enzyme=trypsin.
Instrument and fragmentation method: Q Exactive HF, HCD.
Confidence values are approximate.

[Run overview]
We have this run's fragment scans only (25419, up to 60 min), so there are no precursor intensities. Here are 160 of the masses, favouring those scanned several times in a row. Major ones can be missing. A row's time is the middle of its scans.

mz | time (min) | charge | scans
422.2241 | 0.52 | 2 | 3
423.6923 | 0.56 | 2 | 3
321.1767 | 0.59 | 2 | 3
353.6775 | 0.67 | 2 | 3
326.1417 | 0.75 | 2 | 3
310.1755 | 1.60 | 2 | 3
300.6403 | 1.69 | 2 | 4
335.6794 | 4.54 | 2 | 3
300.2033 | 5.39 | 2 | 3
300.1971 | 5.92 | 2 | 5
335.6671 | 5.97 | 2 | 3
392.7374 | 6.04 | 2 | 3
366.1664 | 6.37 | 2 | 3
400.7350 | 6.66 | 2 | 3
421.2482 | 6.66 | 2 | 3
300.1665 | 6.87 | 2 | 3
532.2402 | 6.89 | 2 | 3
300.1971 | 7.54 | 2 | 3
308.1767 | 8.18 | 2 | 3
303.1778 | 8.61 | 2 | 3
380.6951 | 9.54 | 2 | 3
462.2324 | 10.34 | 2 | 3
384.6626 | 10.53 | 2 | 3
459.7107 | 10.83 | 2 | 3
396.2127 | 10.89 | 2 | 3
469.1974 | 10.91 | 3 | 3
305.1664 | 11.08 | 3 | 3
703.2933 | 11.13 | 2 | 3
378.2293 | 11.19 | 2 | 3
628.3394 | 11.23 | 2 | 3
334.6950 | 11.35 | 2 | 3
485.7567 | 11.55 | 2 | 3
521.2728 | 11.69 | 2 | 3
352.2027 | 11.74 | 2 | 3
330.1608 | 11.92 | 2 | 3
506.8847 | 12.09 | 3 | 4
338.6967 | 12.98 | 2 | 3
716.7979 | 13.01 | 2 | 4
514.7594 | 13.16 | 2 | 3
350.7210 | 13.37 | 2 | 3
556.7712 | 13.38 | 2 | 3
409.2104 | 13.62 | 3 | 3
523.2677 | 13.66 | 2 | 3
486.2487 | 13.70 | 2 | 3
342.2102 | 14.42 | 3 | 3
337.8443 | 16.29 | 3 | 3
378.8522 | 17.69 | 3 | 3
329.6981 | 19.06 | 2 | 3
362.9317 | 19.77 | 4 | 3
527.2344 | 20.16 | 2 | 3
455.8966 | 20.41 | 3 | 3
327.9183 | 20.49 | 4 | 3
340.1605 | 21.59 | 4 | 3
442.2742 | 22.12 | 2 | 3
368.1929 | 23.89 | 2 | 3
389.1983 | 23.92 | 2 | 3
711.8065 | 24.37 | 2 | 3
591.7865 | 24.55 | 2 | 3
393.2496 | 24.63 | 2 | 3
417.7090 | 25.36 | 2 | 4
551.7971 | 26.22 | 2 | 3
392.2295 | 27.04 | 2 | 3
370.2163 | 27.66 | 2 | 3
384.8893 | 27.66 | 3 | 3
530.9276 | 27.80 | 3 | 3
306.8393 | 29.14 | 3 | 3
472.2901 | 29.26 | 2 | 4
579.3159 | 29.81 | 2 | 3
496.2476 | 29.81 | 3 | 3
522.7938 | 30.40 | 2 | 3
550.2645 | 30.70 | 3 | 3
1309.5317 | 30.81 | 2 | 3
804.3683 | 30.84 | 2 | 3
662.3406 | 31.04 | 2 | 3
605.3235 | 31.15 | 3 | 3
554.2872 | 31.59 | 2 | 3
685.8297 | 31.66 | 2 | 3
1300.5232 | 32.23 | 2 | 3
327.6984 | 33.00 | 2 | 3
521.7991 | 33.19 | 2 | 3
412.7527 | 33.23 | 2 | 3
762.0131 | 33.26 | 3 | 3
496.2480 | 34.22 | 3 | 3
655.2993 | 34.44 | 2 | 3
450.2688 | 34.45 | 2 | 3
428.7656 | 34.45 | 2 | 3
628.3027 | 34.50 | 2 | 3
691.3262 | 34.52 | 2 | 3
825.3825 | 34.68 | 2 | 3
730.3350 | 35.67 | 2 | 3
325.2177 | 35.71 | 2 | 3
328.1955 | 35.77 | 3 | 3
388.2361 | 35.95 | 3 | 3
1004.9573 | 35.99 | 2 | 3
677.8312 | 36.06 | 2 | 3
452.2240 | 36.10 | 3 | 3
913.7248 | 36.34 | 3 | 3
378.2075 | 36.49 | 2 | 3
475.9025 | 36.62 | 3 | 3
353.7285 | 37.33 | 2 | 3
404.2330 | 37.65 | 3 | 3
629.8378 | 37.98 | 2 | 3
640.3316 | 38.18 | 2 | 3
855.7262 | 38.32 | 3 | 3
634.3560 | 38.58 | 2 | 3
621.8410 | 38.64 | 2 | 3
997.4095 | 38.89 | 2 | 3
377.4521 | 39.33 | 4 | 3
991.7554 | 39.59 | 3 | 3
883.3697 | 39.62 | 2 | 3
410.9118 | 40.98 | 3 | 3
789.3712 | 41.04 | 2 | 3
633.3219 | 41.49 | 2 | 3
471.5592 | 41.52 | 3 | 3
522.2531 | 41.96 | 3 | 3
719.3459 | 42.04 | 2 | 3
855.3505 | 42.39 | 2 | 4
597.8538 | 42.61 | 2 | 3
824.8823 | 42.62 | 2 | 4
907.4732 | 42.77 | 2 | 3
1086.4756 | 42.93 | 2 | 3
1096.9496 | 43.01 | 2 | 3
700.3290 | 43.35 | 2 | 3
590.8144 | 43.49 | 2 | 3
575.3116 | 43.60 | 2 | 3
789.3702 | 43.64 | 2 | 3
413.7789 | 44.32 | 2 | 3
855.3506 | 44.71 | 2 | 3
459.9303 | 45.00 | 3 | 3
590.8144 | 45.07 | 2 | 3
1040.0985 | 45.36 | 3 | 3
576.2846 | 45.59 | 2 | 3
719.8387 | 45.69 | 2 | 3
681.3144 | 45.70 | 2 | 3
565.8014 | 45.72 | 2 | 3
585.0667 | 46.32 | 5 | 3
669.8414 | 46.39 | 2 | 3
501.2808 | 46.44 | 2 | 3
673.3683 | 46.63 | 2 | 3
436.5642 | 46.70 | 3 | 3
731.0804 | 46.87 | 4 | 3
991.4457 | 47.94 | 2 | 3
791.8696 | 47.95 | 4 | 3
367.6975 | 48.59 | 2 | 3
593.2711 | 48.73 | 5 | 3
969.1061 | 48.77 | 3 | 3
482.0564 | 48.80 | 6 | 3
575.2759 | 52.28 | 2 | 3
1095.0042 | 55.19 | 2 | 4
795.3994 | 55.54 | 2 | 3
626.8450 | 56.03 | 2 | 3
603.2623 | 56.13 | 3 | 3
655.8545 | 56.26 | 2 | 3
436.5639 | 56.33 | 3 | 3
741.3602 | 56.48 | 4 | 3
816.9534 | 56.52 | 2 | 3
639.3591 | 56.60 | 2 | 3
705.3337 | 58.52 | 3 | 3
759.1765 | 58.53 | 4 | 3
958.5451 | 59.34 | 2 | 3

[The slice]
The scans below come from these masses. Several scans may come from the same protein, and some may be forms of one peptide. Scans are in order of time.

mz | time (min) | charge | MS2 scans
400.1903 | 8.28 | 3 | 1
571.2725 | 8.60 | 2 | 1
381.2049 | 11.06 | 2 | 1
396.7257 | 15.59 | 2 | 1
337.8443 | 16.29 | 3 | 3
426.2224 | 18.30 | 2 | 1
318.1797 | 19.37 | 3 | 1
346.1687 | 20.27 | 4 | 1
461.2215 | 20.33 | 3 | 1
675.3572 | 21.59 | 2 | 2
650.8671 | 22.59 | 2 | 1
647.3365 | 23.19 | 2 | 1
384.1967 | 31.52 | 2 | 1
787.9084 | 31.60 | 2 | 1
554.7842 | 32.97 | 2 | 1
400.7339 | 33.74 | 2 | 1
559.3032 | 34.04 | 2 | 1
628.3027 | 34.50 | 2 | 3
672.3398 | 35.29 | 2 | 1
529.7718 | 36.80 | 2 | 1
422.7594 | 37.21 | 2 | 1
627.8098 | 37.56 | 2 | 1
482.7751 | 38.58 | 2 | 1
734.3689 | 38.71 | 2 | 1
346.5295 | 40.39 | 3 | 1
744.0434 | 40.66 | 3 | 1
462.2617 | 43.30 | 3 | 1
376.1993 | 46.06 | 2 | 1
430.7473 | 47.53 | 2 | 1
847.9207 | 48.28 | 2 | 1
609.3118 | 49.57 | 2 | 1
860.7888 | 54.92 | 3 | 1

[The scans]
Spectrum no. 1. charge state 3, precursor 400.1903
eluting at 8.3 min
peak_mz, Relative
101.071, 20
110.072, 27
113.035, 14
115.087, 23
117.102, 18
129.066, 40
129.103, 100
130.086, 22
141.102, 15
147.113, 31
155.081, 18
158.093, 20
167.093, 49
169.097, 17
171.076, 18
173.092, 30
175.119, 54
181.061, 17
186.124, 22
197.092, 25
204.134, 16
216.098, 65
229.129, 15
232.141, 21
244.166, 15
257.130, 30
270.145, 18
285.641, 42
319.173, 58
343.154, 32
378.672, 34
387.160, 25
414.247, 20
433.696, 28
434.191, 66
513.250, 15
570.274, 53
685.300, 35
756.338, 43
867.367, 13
Match: TNVQADGH[Carbamidomethyl]SGR (90%)
Assignments:
Q immonium 101.07
H immonium 110.07
y1-NH3 158.09
y1 175.12
b2 216.10
y2 232.14
y4^2 257.13
y5^2 285.64
y3 319.17
y6^2 343.15
y7^2 378.67
y8-H2O^2 433.70
y8-NH3^2 434.19
y4 513.25
y5 570.27
y6 685.30
y7 756.34
y8-NH3 867.37

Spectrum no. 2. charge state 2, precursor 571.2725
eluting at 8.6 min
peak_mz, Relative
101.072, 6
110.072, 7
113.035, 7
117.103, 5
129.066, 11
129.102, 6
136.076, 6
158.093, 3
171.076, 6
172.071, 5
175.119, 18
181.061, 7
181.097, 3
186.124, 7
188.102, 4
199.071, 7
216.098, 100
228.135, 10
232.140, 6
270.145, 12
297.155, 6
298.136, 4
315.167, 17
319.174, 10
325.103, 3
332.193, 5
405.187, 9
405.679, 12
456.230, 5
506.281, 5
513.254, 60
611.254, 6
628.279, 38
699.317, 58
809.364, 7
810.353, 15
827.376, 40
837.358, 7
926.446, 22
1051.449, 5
Compared with scan 1, the neutral mass is about 57.02 Da lighter. The peaks in common include that scan's b2, y1, y2 and y3. Shifted by that mass: that scan's y4 to 456.23, y5 to 513.25, y6 to 628.28, y7 to 699.32.
Match: TNVQADGHSGR (99%)
Assignments:
Q immonium 101.07
H immonium 110.07
y1-NH3 158.09
y1 175.12
a2 188.10
b2-NH3 199.07
b2 216.10
int. VQ 228.14
y2 232.14
b3-H2O 297.16
b3-NH3 298.14
b3 315.17
y3 319.17
y8-H2O^2 405.19
y8-NH3^2 405.68
y4 456.23
y5 513.25
y6-NH3 611.25
y6 628.28
y7 699.32
y8-H2O 809.36
y8-NH3 810.35
y8 827.38
y9 926.45

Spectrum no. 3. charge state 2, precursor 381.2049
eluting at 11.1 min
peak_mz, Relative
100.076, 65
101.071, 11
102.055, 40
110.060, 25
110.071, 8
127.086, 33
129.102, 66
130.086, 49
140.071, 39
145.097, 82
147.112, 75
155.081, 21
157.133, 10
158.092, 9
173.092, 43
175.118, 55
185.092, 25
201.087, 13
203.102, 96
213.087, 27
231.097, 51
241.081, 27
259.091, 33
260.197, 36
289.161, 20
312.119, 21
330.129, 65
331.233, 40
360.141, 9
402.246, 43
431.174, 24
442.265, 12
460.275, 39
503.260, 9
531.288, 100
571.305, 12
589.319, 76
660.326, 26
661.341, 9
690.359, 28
Match: ATEEAIK (98%)
Assignments:
E immonium 102.06
y1-H2O 129.10
y1-NH3 130.09
a2 145.10
y1 147.11
b2-H2O 155.08
b2 173.09
y2 260.20
int. EEA-H2O 312.12
int. EEA 330.13
y3 331.23
int. TEE 360.14
b4 431.17
y4-H2O 442.27
y4 460.28
y5-H2O 571.31
y5 589.32
y6 690.36

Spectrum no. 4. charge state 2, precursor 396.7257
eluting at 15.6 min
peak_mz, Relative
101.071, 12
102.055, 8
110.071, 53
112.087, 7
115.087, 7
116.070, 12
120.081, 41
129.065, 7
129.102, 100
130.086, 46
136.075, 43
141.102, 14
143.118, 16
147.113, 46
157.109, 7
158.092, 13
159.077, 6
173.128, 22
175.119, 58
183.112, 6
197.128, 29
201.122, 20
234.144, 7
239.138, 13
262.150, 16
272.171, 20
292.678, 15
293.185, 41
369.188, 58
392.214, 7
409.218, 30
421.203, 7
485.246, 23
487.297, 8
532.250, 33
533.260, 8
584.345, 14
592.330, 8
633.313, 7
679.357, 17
Match: LSSLASSK (98%)
Assignments:
y1-H2O 129.10
y1-NH3 130.09
y1 147.11
a2 173.13
b2-H2O 183.11
b2 201.12
y2 234.14
y4 392.21
y6 592.33
y7 679.36

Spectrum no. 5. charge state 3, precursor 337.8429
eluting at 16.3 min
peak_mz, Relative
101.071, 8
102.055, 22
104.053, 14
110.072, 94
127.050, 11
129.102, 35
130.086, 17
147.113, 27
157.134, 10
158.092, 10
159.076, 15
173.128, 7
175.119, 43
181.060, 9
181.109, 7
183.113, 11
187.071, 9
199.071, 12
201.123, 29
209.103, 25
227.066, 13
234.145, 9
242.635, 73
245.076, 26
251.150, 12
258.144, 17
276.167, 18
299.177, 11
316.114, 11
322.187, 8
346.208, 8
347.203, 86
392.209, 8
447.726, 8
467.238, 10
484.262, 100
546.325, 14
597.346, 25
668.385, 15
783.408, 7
Match: VEDALHATR (90%)
Assignments:
E immonium 102.06
H immonium 110.07
y1-NH3 158.09
int. DA-CO 159.08
y1 175.12
int. HA-CO 181.11
int. DA 187.07
a2 201.12
int. HA 209.10
int. ED-H2O 227.07
y4^2 242.64
int. ED 245.08
int. LH 251.15
y2 276.17
y5^2 299.18
int. EDA 316.11
int. ALH 322.19
y3 347.20
y7^2 392.21
y8-H2O^2 447.73
y4-NH3 467.24
y4 484.26
y5 597.35
y6 668.39
y7 783.41

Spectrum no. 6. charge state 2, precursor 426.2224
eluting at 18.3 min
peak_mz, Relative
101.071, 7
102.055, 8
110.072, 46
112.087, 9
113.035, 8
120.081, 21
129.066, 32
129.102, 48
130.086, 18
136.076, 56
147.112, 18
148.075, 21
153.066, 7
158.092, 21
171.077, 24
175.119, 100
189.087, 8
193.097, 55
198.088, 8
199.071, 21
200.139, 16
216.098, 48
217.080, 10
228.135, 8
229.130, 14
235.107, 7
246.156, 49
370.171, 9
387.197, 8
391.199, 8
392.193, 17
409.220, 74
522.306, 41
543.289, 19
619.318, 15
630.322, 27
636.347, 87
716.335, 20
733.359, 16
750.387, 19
Match: TNNLYAR (99%)
Assignments:
R-NH3 immonium 112.09
Y immonium 136.08
y1-NH3 158.09
y1 175.12
b2-H2O 198.09
b2-NH3 199.07
int. NL-CO 200.14
b2 216.10
int. NL 228.14
y2-NH3 229.13
int. YA 235.11
y2 246.16
int. NLY 391.20
y3-NH3 392.19
y3 409.22
y4 522.31
y5-NH3 619.32
y5 636.35
y6-NH3 733.36
y6 750.39

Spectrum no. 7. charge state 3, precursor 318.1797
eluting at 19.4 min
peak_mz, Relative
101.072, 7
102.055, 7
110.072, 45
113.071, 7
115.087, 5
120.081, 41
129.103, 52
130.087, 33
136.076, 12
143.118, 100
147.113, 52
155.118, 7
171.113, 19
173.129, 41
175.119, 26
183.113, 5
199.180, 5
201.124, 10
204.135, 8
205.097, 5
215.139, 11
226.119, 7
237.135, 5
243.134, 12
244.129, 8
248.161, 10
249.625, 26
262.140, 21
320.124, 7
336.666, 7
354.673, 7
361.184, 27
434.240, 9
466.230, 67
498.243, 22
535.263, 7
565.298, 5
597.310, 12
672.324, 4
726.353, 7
Match: ILEVHGER (99%)
Assignments:
E immonium 102.06
H immonium 110.07
y1 175.12
a2 199.18
y4^2 249.63
y6-H2O^2 354.67
y3 361.18
y4 498.24
y5 597.31
y6 726.35

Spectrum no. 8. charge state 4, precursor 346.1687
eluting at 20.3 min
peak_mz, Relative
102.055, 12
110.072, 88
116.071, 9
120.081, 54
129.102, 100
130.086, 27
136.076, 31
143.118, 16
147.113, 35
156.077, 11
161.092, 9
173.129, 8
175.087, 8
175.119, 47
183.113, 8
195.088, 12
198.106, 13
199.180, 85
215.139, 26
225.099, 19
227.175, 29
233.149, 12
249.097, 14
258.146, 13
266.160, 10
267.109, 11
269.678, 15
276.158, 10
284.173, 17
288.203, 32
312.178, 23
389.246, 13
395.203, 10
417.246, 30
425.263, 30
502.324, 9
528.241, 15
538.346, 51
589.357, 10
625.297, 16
Match: LNFSHGTPDEHK (90%)
Assignments:
E immonium 102.06
H immonium 110.07
F immonium 120.08
y1-H2O 129.10
y1-NH3 130.09
y1 147.11
y3-H2O^2 198.11
y2-H2O 266.16
y2 284.17
y3-H2O 395.20
y4 528.24
y5 625.30

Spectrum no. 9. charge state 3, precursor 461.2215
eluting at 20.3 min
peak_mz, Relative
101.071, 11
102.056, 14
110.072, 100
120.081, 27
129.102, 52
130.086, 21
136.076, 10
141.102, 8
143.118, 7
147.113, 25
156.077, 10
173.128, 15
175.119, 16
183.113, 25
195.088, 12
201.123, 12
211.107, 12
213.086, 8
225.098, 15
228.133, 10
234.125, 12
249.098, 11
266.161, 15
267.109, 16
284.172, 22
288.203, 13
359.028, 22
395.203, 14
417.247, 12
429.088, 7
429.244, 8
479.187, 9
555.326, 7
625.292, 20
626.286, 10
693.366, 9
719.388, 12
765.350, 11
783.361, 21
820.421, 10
The same neutral mass as scan 8, in a different charge state and at about the same time. Shared peaks include that scan's y1, y2 and y5.
Match: LNFSHGTPDEHK (90%)
Assignments:
E immonium 102.06
H immonium 110.07
F immonium 120.08
y1-H2O 129.10
y1-NH3 130.09
y1 147.11
int. HG 195.09
b2-NH3 211.11
int. PD 213.09
int. SH 225.10
b2 228.13
int. EH-H2O 249.10
y2-H2O 266.16
int. EH 267.11
y2 284.17
y3-H2O 395.20
int. PDEH 479.19
y5 625.29
y7-H2O 765.35
y7 783.36

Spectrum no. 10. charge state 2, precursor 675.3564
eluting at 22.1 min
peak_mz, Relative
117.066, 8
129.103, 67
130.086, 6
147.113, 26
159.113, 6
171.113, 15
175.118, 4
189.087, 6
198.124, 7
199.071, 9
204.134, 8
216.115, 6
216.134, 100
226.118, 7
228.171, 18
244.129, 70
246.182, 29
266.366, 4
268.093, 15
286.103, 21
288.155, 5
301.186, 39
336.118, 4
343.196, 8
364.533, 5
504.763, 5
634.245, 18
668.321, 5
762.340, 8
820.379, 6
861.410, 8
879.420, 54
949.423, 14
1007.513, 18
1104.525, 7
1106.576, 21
Match: [Carbamidomethyl]-SVVKPNSYGDVK (70%) / something unlisted (30%)
Assignments:
a1 117.07
y1-H2O 129.10
y1-NH3 130.09
y1 147.11
a2 216.13
b2-H2O 226.12
y2-H2O 228.17
b2 244.13
y2 246.18
int. YGD 336.12
b3 343.20
int. PNSYGD 634.25
y6 668.32
y8-H2O 861.41
y8 879.42
y9 1007.51
b10 1104.53
y10 1106.58

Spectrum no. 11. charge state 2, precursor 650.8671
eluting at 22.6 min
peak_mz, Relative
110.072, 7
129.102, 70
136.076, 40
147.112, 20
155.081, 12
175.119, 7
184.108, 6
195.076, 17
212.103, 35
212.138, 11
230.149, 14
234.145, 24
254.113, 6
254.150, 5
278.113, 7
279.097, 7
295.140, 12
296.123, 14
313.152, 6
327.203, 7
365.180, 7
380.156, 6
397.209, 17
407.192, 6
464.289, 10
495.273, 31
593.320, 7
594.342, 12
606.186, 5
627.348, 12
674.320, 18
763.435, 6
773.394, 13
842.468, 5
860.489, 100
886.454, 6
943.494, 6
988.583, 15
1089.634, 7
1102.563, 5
Match: NPTKPIGPVYSK (99%)
Assignments:
y1-H2O 129.10
Y immonium 136.08
y1 147.11
int. GP 155.08
a2 184.11
b2-NH3 195.08
b2 212.10
int. TK-H2O 212.14
int. TK 230.15
y2 234.15
int. GPV 254.15
b3-H2O 295.14
b3-NH3 296.12
b3 313.15
int. PTK 327.20
y3 397.21
int. PIGPV 464.29
int. PIGPVY 627.35
y7 763.44
y8 860.49
y9 988.58
y10 1089.63

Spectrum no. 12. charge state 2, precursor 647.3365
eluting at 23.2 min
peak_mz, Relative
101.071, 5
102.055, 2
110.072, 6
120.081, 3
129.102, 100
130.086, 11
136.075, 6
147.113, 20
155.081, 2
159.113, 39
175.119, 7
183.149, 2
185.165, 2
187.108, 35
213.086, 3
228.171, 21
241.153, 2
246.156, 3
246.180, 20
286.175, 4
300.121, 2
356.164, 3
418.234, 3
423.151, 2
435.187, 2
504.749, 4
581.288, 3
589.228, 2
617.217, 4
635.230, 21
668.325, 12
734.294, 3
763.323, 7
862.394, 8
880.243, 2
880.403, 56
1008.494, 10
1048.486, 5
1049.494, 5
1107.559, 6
Match: SVVKPN[Deamidated]SYGDVK (98%)
Assignments:
y1-H2O 129.10
y1-NH3 130.09
Y immonium 136.08
y1 147.11
a2 159.11
b2 187.11
int. PN[Deamidated] 213.09
y2-H2O 228.17
y2 246.18
b3 286.18
y4 418.23
int. N[Deamidated]SYG 423.15
int. YGDV 435.19
y9^2 504.75
y5 581.29
int. PN[Deamidated]SYGD 635.23
y6 668.33
y8-H2O 862.39
y8 880.40
y9 1008.49
b10 1048.49
b10 M+1 1049.49
y10 1107.56

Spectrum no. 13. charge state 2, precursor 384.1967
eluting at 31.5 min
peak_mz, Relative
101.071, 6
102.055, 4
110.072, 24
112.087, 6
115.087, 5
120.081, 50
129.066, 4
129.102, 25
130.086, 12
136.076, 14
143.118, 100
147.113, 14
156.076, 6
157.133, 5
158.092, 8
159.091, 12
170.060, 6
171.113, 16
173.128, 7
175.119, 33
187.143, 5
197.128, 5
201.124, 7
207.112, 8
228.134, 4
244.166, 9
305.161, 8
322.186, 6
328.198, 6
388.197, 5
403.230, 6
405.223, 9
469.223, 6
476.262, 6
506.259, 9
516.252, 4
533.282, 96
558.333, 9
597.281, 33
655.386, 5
Match: GLGAM[Oxidation]FR (99%)
Assignments:
int. GA-CO 101.07
R-NH3 immonium 112.09
F immonium 120.08
int. GA 129.07
a2 143.12
y1-NH3 158.09
b2 171.11
y1 175.12
b3 228.13
y2-NH3 305.16
y2 322.19
y3-CH4SO 405.22
y3 469.22
y4-CH4SO 476.26
y5-CH4SO 533.28
y5 597.28

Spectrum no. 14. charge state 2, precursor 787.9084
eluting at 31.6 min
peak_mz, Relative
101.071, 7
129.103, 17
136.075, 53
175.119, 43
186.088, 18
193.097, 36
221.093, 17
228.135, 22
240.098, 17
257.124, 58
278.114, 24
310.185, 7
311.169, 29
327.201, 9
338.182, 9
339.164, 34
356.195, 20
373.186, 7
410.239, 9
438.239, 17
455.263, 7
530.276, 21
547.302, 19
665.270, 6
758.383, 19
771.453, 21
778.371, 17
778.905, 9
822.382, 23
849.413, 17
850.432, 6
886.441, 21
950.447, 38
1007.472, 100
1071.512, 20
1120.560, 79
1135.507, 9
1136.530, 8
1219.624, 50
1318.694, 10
Match: QGAVVIGTATSASGAER (98%)
Assignments:
a1 101.07
y1 175.12
b2 186.09
int. GAV 228.14
b3-NH3 240.10
b3 257.12
int. GAVV 327.20
b4-H2O 338.18
b4-NH3 339.16
b4 356.20
b5-NH3 438.24
b5 455.26
y8 778.37
p-H2O^2 778.91
y9 849.41
y10 950.45
y11 1007.47
y12 1120.56
y13 1219.62
y14 1318.69

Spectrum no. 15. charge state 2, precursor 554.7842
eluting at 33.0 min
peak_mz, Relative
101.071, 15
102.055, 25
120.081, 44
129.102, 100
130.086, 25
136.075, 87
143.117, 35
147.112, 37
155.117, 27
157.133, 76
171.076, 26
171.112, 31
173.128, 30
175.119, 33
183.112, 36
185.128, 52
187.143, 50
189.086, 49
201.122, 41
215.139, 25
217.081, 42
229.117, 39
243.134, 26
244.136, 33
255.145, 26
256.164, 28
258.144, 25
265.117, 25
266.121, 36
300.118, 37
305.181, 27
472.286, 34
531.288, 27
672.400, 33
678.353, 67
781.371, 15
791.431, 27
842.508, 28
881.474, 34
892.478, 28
Match: SETLFANAQK (99%)
Assignments:
Q immonium 101.07
E immonium 102.06
F immonium 120.08
y1-H2O 129.10
y1-NH3 130.09
y1 147.11
a2 189.09
b2 217.08
y2-NH3 258.14
b3-H2O 300.12
y5 531.29
y6 678.35
y7 791.43
y8 892.48

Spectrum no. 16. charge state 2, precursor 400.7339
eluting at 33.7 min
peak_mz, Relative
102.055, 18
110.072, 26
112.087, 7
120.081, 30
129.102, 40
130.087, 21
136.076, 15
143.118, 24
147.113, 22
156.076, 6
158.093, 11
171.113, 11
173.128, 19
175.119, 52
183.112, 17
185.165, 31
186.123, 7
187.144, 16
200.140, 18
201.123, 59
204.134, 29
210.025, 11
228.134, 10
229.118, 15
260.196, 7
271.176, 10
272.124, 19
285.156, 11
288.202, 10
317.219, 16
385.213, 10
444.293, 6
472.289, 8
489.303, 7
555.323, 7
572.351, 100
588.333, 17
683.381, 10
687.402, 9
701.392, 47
Match: VEGLNLR (80%) / something unlisted (20%)
Assignments:
E immonium 102.06
R-NH3 immonium 112.09
int. GL-CO 143.12
y1-NH3 158.09
int. GL 171.11
y1 175.12
int. LN-CO 200.14
a2 201.12
int. LN 228.13
b2 229.12
y2-NH3 271.18
int. GLN 285.16
y2 288.20
y5-NH3 555.32
y5 572.35
y6-H2O 683.38
y6 701.39

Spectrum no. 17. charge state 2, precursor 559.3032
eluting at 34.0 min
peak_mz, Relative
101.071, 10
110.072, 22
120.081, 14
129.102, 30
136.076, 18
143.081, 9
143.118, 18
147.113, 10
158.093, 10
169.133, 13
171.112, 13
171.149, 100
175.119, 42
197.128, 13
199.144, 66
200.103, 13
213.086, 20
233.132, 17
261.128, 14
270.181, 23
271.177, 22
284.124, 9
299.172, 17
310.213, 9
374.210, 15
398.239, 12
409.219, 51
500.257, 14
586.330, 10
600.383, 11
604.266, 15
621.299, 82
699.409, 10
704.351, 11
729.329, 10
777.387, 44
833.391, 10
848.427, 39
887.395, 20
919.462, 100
Match: VVAAGVPDAYR (99%)
Assignments:
Y immonium 136.08
int. AA 143.08
int. VA-CO 143.12
y1-NH3 158.09
int. VP-CO 169.13
int. VA 171.11
a2 171.15
y1 175.12
int. VP 197.13
b2 199.14
int. AAG 200.10
int. PD 213.09
b3 270.18
int. PDA 284.12
int. VAAG 299.17
b5 398.24
y3 409.22
y5-NH3 604.27
y5 621.30
y7 777.39
y8 848.43
y9 919.46

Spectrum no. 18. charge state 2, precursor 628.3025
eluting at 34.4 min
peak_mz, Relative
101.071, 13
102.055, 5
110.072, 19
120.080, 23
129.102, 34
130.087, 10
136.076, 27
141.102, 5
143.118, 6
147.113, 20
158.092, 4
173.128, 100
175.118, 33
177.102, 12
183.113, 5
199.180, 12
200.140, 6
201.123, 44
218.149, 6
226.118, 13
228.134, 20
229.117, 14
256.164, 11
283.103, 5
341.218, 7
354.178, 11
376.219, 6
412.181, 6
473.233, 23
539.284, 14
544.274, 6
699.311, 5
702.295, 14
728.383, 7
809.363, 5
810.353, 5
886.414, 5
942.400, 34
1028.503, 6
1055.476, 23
Match: SIIDQC[Carbamidomethyl]YGTAK (99%)
Assignments:
Q immonium 101.07
y1-H2O 129.10
y1-NH3 130.09
Y immonium 136.08
y1 147.11
a2 173.13
b2-H2O 183.11
y2-H2O 200.14
b2 201.12
y2 218.15
int. ID 229.12
y4 376.22
y5 539.28
y6 699.31
y7-H2O 809.36
y7-NH3 810.35
y8 942.40
y9 1055.48

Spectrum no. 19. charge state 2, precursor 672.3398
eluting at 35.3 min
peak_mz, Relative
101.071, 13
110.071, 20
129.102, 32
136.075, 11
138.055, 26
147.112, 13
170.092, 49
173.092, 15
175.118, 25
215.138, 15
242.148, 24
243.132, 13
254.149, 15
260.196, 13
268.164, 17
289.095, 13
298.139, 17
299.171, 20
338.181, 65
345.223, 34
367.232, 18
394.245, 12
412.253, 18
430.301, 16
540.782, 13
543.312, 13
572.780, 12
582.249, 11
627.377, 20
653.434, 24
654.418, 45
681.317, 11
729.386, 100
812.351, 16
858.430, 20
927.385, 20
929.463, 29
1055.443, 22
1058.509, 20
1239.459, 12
Match: ATLEAEPATDGLR (90%)
Assignments:
b2 173.09
y1 175.12
b3-H2O 268.16
int. AEP 298.14
y3 345.22
y7 729.39
y8 858.43
y9 929.46
y10 1058.51

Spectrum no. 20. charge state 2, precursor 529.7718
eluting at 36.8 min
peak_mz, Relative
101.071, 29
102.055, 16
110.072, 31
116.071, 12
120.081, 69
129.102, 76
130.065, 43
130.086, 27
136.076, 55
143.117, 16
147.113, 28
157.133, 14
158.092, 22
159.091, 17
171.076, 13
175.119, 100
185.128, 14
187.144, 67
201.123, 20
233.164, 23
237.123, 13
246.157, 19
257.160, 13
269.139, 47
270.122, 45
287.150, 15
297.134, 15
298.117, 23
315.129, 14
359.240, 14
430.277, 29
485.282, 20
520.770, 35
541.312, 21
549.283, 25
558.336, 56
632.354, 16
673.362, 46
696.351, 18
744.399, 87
Match: QWADQALAR (99%)
Assignments:
a1 101.07
int. AL-CO 157.13
y1-NH3 158.09
W immonium 159.09
y1 175.12
int. AL 185.13
y2 246.16
a2 287.15
b2-H2O 297.13
b2-NH3 298.12
int. ADQ 315.13
y3 359.24
y4 430.28
p-H2O^2 520.77
y5-NH3 541.31
y5 558.34
y6 673.36
y7 744.40

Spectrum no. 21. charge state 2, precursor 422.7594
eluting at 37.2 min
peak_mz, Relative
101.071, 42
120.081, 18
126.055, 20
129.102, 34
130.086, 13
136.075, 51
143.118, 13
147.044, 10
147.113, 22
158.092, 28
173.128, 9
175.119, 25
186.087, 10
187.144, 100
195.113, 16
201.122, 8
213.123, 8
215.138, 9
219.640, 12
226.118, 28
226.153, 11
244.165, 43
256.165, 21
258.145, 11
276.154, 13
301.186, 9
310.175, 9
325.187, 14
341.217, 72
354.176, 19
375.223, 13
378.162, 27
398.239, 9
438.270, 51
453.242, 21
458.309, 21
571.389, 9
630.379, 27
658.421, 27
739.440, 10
Match: TIAALVEK (98%)
Assignments:
y1-H2O 129.10
y1-NH3 130.09
y1 147.11
a2 187.14
b2 215.14
int. IAA 256.17
y2-H2O 258.15
y2 276.15
y3 375.22
y6 630.38

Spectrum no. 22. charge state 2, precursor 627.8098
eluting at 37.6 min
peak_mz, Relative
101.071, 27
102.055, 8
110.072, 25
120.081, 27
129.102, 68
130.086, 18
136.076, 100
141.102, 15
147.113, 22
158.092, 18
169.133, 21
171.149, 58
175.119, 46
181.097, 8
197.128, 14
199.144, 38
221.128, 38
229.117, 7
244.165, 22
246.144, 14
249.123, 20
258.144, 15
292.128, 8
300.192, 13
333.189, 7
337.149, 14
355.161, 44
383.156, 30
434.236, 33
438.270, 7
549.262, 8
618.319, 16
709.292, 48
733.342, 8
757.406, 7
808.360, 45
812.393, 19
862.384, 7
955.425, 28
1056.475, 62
Match: VVTFVC[Carbamidomethyl]DTGTR (99%)
Assignments:
F immonium 120.08
y1-NH3 158.09
a2 171.15
y1 175.12
b2 199.14
int. TF-CO 221.13
int. TF 249.12
b3 300.19
y3 333.19
y4 434.24
y5 549.26
y6 709.29
y7 808.36
y8 955.43
y9 1056.48

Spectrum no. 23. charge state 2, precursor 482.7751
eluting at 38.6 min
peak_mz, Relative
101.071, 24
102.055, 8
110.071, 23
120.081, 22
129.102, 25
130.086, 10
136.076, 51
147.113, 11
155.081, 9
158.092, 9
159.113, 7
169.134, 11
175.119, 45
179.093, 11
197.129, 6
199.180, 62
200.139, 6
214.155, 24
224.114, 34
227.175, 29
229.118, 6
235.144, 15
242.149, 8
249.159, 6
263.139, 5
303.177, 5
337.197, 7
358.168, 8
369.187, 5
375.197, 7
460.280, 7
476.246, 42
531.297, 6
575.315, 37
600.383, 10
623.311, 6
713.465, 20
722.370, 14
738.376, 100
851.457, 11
Match: LLYVTAER (99%)
Assignments:
E immonium 102.06
Y immonium 136.08
y1-NH3 158.09
y1 175.12
a2 199.18
b2 227.18
int. YV-CO 235.14
int. YV 263.14
y3-NH3 358.17
y3 375.20
y4 476.25
y5 575.32
y6 738.38
y7 851.46

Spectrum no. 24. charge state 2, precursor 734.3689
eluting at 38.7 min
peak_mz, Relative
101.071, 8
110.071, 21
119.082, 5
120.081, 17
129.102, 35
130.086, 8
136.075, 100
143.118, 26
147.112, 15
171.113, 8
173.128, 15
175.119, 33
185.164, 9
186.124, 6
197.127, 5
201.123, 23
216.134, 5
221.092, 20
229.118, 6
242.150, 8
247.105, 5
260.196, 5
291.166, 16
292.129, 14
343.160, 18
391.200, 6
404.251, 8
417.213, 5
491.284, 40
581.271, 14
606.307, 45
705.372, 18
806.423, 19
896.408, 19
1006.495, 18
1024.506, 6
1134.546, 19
Match: GIYGAAETVN[Deamidated]SIGSK (99%)
Assignments:
y1-H2O 129.10
y1-NH3 130.09
Y immonium 136.08
a2 143.12
y1 147.11
b2 171.11
int. TV-CO 173.13
int. TV 201.12
y2-H2O 216.13
int. YG 221.09
y3 291.17
int. YGA 292.13
b4 391.20
y4 404.25
y5 491.28
y6 606.31
y7 705.37
y8 806.42
y10 1006.50
y12 1134.55

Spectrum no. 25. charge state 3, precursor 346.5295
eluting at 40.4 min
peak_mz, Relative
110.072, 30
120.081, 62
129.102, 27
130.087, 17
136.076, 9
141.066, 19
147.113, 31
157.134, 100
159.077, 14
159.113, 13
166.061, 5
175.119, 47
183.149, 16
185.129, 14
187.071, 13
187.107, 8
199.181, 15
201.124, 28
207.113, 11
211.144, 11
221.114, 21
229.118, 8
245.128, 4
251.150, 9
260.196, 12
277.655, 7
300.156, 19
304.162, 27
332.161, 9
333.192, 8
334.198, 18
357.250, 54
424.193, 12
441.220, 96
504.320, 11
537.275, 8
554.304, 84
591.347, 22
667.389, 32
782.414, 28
Match: ALADIIHER (99%)
Assignments:
H immonium 110.07
a2 157.13
int. AD-CO 159.08
y1 175.12
b2 185.13
int. AD 187.07
int. DI-CO 201.12
y3^2 221.11
int. DI 229.12
int. IH 251.15
y4^2 277.66
int. LAD 300.16
y2 304.16
y5^2 334.20
y3-NH3 424.19
y3 441.22
y4-NH3 537.28
y4 554.30
y5 667.39
y6 782.41

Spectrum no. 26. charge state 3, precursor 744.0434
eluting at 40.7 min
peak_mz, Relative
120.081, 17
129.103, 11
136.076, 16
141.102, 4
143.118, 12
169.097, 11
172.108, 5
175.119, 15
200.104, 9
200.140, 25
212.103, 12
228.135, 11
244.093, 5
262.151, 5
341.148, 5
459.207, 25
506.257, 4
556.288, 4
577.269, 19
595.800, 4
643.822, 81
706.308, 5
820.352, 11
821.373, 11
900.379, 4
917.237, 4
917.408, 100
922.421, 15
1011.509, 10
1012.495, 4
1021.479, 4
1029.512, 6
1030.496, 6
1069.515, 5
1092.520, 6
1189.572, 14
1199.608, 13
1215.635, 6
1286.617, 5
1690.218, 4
Match: NISELKDGATVAIPNEGSNSGR isolated at M+1 (90%)
Assignments:
y1 175.12
a2 200.14
int. PN 212.10
b2 228.14
int. NE 244.09
int. PNE 341.15
y9^2 459.21
b10-H2O^2 506.26
b11-NH3^2 556.29
y6 577.27
y7 706.31
y8 820.35
y9-NH3 900.38
y9 917.41
b10-H2O 1011.51
b10-NH3 1012.50
b10 1029.51
y10 1030.50
b12 1199.61

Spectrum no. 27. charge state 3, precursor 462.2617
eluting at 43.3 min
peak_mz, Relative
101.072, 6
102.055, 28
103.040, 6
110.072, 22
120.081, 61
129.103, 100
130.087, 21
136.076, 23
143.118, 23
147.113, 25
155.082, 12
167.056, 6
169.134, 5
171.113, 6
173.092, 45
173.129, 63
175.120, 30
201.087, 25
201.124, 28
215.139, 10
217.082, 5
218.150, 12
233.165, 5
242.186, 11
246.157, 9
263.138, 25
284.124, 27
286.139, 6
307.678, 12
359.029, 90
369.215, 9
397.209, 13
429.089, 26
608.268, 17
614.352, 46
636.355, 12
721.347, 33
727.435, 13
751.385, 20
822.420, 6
Match: AETDLKLPADIAK (90%)
Assignments:
E immonium 102.06
y1-H2O 129.10
y1-NH3 130.09
y1 147.11
a2 173.09
b2 201.09
y2-NH3 201.12
y2 218.15
b3-H2O 284.12
y6^2 307.68
int. LPAD 397.21
y6 614.35
y7 727.44

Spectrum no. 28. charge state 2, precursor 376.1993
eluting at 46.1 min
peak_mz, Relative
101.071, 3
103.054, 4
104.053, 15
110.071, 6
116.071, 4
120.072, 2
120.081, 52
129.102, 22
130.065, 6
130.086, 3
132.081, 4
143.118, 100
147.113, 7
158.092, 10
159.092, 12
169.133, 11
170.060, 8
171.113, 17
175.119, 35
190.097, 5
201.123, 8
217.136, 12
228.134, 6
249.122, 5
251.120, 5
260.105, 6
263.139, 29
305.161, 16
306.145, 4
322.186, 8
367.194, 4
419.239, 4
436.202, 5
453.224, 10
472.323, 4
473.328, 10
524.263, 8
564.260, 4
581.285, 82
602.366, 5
Compared with scan 13, this peptide measures about 15.99 Da lighter. Recurring here: scan 13's b2, b3, y1 and y2. Shifted by that mass: scan 13's y3 to 453.22, y5 to 581.29.
Match: GLGAMFR (99%)
Assignments:
M immonium 104.05
F immonium 120.08
a2 143.12
y1-NH3 158.09
b2 171.11
y1 175.12
b3 228.13
int. GAM 260.11
y2-NH3 305.16
y2 322.19
p-H2O^2 367.19
y3-NH3 436.20
y3 453.22
y4 524.26
y5-NH3 564.26
y5 581.29

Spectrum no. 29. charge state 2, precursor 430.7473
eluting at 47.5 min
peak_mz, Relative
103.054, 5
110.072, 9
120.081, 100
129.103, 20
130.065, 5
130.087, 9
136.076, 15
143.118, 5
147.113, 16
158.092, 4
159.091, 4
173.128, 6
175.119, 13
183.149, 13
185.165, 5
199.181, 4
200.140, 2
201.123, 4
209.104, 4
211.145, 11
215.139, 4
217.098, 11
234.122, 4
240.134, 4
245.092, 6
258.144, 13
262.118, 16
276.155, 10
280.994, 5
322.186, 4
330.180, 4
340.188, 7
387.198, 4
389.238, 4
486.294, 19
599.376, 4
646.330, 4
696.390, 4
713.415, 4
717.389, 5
Match: FNLPIEK (99%)
Assignments:
F immonium 120.08
y1-H2O 129.10
y1-NH3 130.09
y1 147.11
int. LP-CO 183.15
int. LP 211.15
a2 234.12
b2-NH3 245.09
y2-H2O 258.14
b2 262.12
y2 276.16
int. PIE 340.19
y3 389.24
y4 486.29
y5 599.38
y6-NH3 696.39
y6 713.42

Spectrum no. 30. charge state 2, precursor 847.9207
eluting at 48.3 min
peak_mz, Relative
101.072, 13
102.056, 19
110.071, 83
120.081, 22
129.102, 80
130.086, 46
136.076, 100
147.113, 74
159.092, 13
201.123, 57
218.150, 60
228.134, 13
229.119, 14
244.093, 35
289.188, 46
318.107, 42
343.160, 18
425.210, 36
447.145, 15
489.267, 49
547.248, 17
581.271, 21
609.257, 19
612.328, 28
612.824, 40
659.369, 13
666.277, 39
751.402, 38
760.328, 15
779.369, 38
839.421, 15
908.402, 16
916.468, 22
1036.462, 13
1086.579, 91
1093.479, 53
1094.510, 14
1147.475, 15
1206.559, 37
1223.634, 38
Match: DINEHGIEQGLAEAAK (99%)
Assignments:
Q immonium 101.07
E immonium 102.06
H immonium 110.07
y1-H2O 129.10
y1-NH3 130.09
y1 147.11
a2 201.12
y2 218.15
int. IN 228.13
b2 229.12
int. NE 244.09
y3 289.19
b3 343.16
y5 489.27
b10^2 547.25
b5 609.26
y12^2 612.33
y12^2 M+1 612.82
y7 659.37
b6 666.28
b7 779.37
p-NH3^2 839.42
b8 908.40
y9 916.47
b9 1036.46
y11 1086.58
b10 1093.48
b11 1206.56
y12 1223.63

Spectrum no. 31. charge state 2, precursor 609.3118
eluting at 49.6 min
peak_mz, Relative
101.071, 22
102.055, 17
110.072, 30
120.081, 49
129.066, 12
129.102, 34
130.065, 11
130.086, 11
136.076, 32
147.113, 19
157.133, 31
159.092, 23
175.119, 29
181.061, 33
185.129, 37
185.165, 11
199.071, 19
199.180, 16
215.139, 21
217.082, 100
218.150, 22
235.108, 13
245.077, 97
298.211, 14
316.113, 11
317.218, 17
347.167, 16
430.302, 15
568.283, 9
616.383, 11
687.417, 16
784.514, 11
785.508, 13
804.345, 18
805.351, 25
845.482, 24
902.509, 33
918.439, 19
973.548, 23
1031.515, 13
Match: DEAGGTAWLVAK (99%)
Assignments:
int. AG-CO 101.07
E immonium 102.06
int. AG 129.07
y1-H2O 129.10
y1-NH3 130.09
y1 147.11
W immonium 159.09
a2 217.08
y2 218.15
b2 245.08
b3 316.11
y3 317.22
y4 430.30
y5 616.38
y6 687.42
y8 845.48
y9 902.51
y10 973.55

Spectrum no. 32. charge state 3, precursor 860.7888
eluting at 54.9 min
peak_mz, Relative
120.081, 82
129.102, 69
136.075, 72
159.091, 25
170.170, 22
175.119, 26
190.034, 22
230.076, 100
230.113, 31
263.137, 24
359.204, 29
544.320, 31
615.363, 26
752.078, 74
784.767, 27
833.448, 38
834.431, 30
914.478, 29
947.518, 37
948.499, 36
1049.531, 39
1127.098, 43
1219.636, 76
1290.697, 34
Match: DNPPPGVSLDAILAGLTDAFAGKPSR isolated at M+1 (90%)
Assignments:
F immonium 120.08
y1 175.12
b2 230.08
y3 359.20
y5 544.32
y6 615.36
y8 833.45
y9 948.50
y10 1049.53
y23^2 1127.10
y12 1219.64
y13 1290.70

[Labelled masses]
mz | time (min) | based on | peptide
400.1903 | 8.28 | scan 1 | TNVQADGH[Carbamidomethyl]SGR
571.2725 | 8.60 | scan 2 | TNVQADGHSGR
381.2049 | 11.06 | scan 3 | ATEEAIK
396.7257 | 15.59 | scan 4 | LSSLASSK
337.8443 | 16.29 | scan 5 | VEDALHATR
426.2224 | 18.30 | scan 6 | TNNLYAR
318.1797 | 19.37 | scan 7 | ILEVHGER
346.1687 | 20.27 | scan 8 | LNFSHGTPDEHK
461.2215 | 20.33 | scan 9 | LNFSHGTPDEHK
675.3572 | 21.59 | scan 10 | [Carbamidomethyl]-SVVKPNSYGDVK (uncertain)
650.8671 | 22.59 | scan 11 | NPTKPIGPVYSK
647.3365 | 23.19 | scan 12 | SVVKPN[Deamidated]SYGDVK
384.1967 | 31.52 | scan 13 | GLGAM[Oxidation]FR
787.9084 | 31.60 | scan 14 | QGAVVIGTATSASGAER
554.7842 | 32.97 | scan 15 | SETLFANAQK
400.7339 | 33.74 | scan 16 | VEGLNLR (uncertain)
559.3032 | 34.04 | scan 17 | VVAAGVPDAYR
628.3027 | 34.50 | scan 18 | SIIDQC[Carbamidomethyl]YGTAK
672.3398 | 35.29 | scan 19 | ATLEAEPATDGLR
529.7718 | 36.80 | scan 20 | QWADQALAR
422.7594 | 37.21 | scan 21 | TIAALVEK
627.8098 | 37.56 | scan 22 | VVTFVC[Carbamidomethyl]DTGTR
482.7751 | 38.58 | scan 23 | LLYVTAER
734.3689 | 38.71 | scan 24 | GIYGAAETVN[Deamidated]SIGSK
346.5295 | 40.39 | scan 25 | ALADIIHER
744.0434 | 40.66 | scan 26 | NISELKDGATVAIPNEGSNSGR isolated at M+1
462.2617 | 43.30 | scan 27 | AETDLKLPADIAK
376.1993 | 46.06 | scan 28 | GLGAMFR
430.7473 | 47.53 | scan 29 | FNLPIEK
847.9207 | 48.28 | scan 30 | DINEHGIEQGLAEAAK
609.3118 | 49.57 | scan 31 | DEAGGTAWLVAK
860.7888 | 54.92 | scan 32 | DNPPPGVSLDAILAGLTDAFAGKPSR isolated at M+1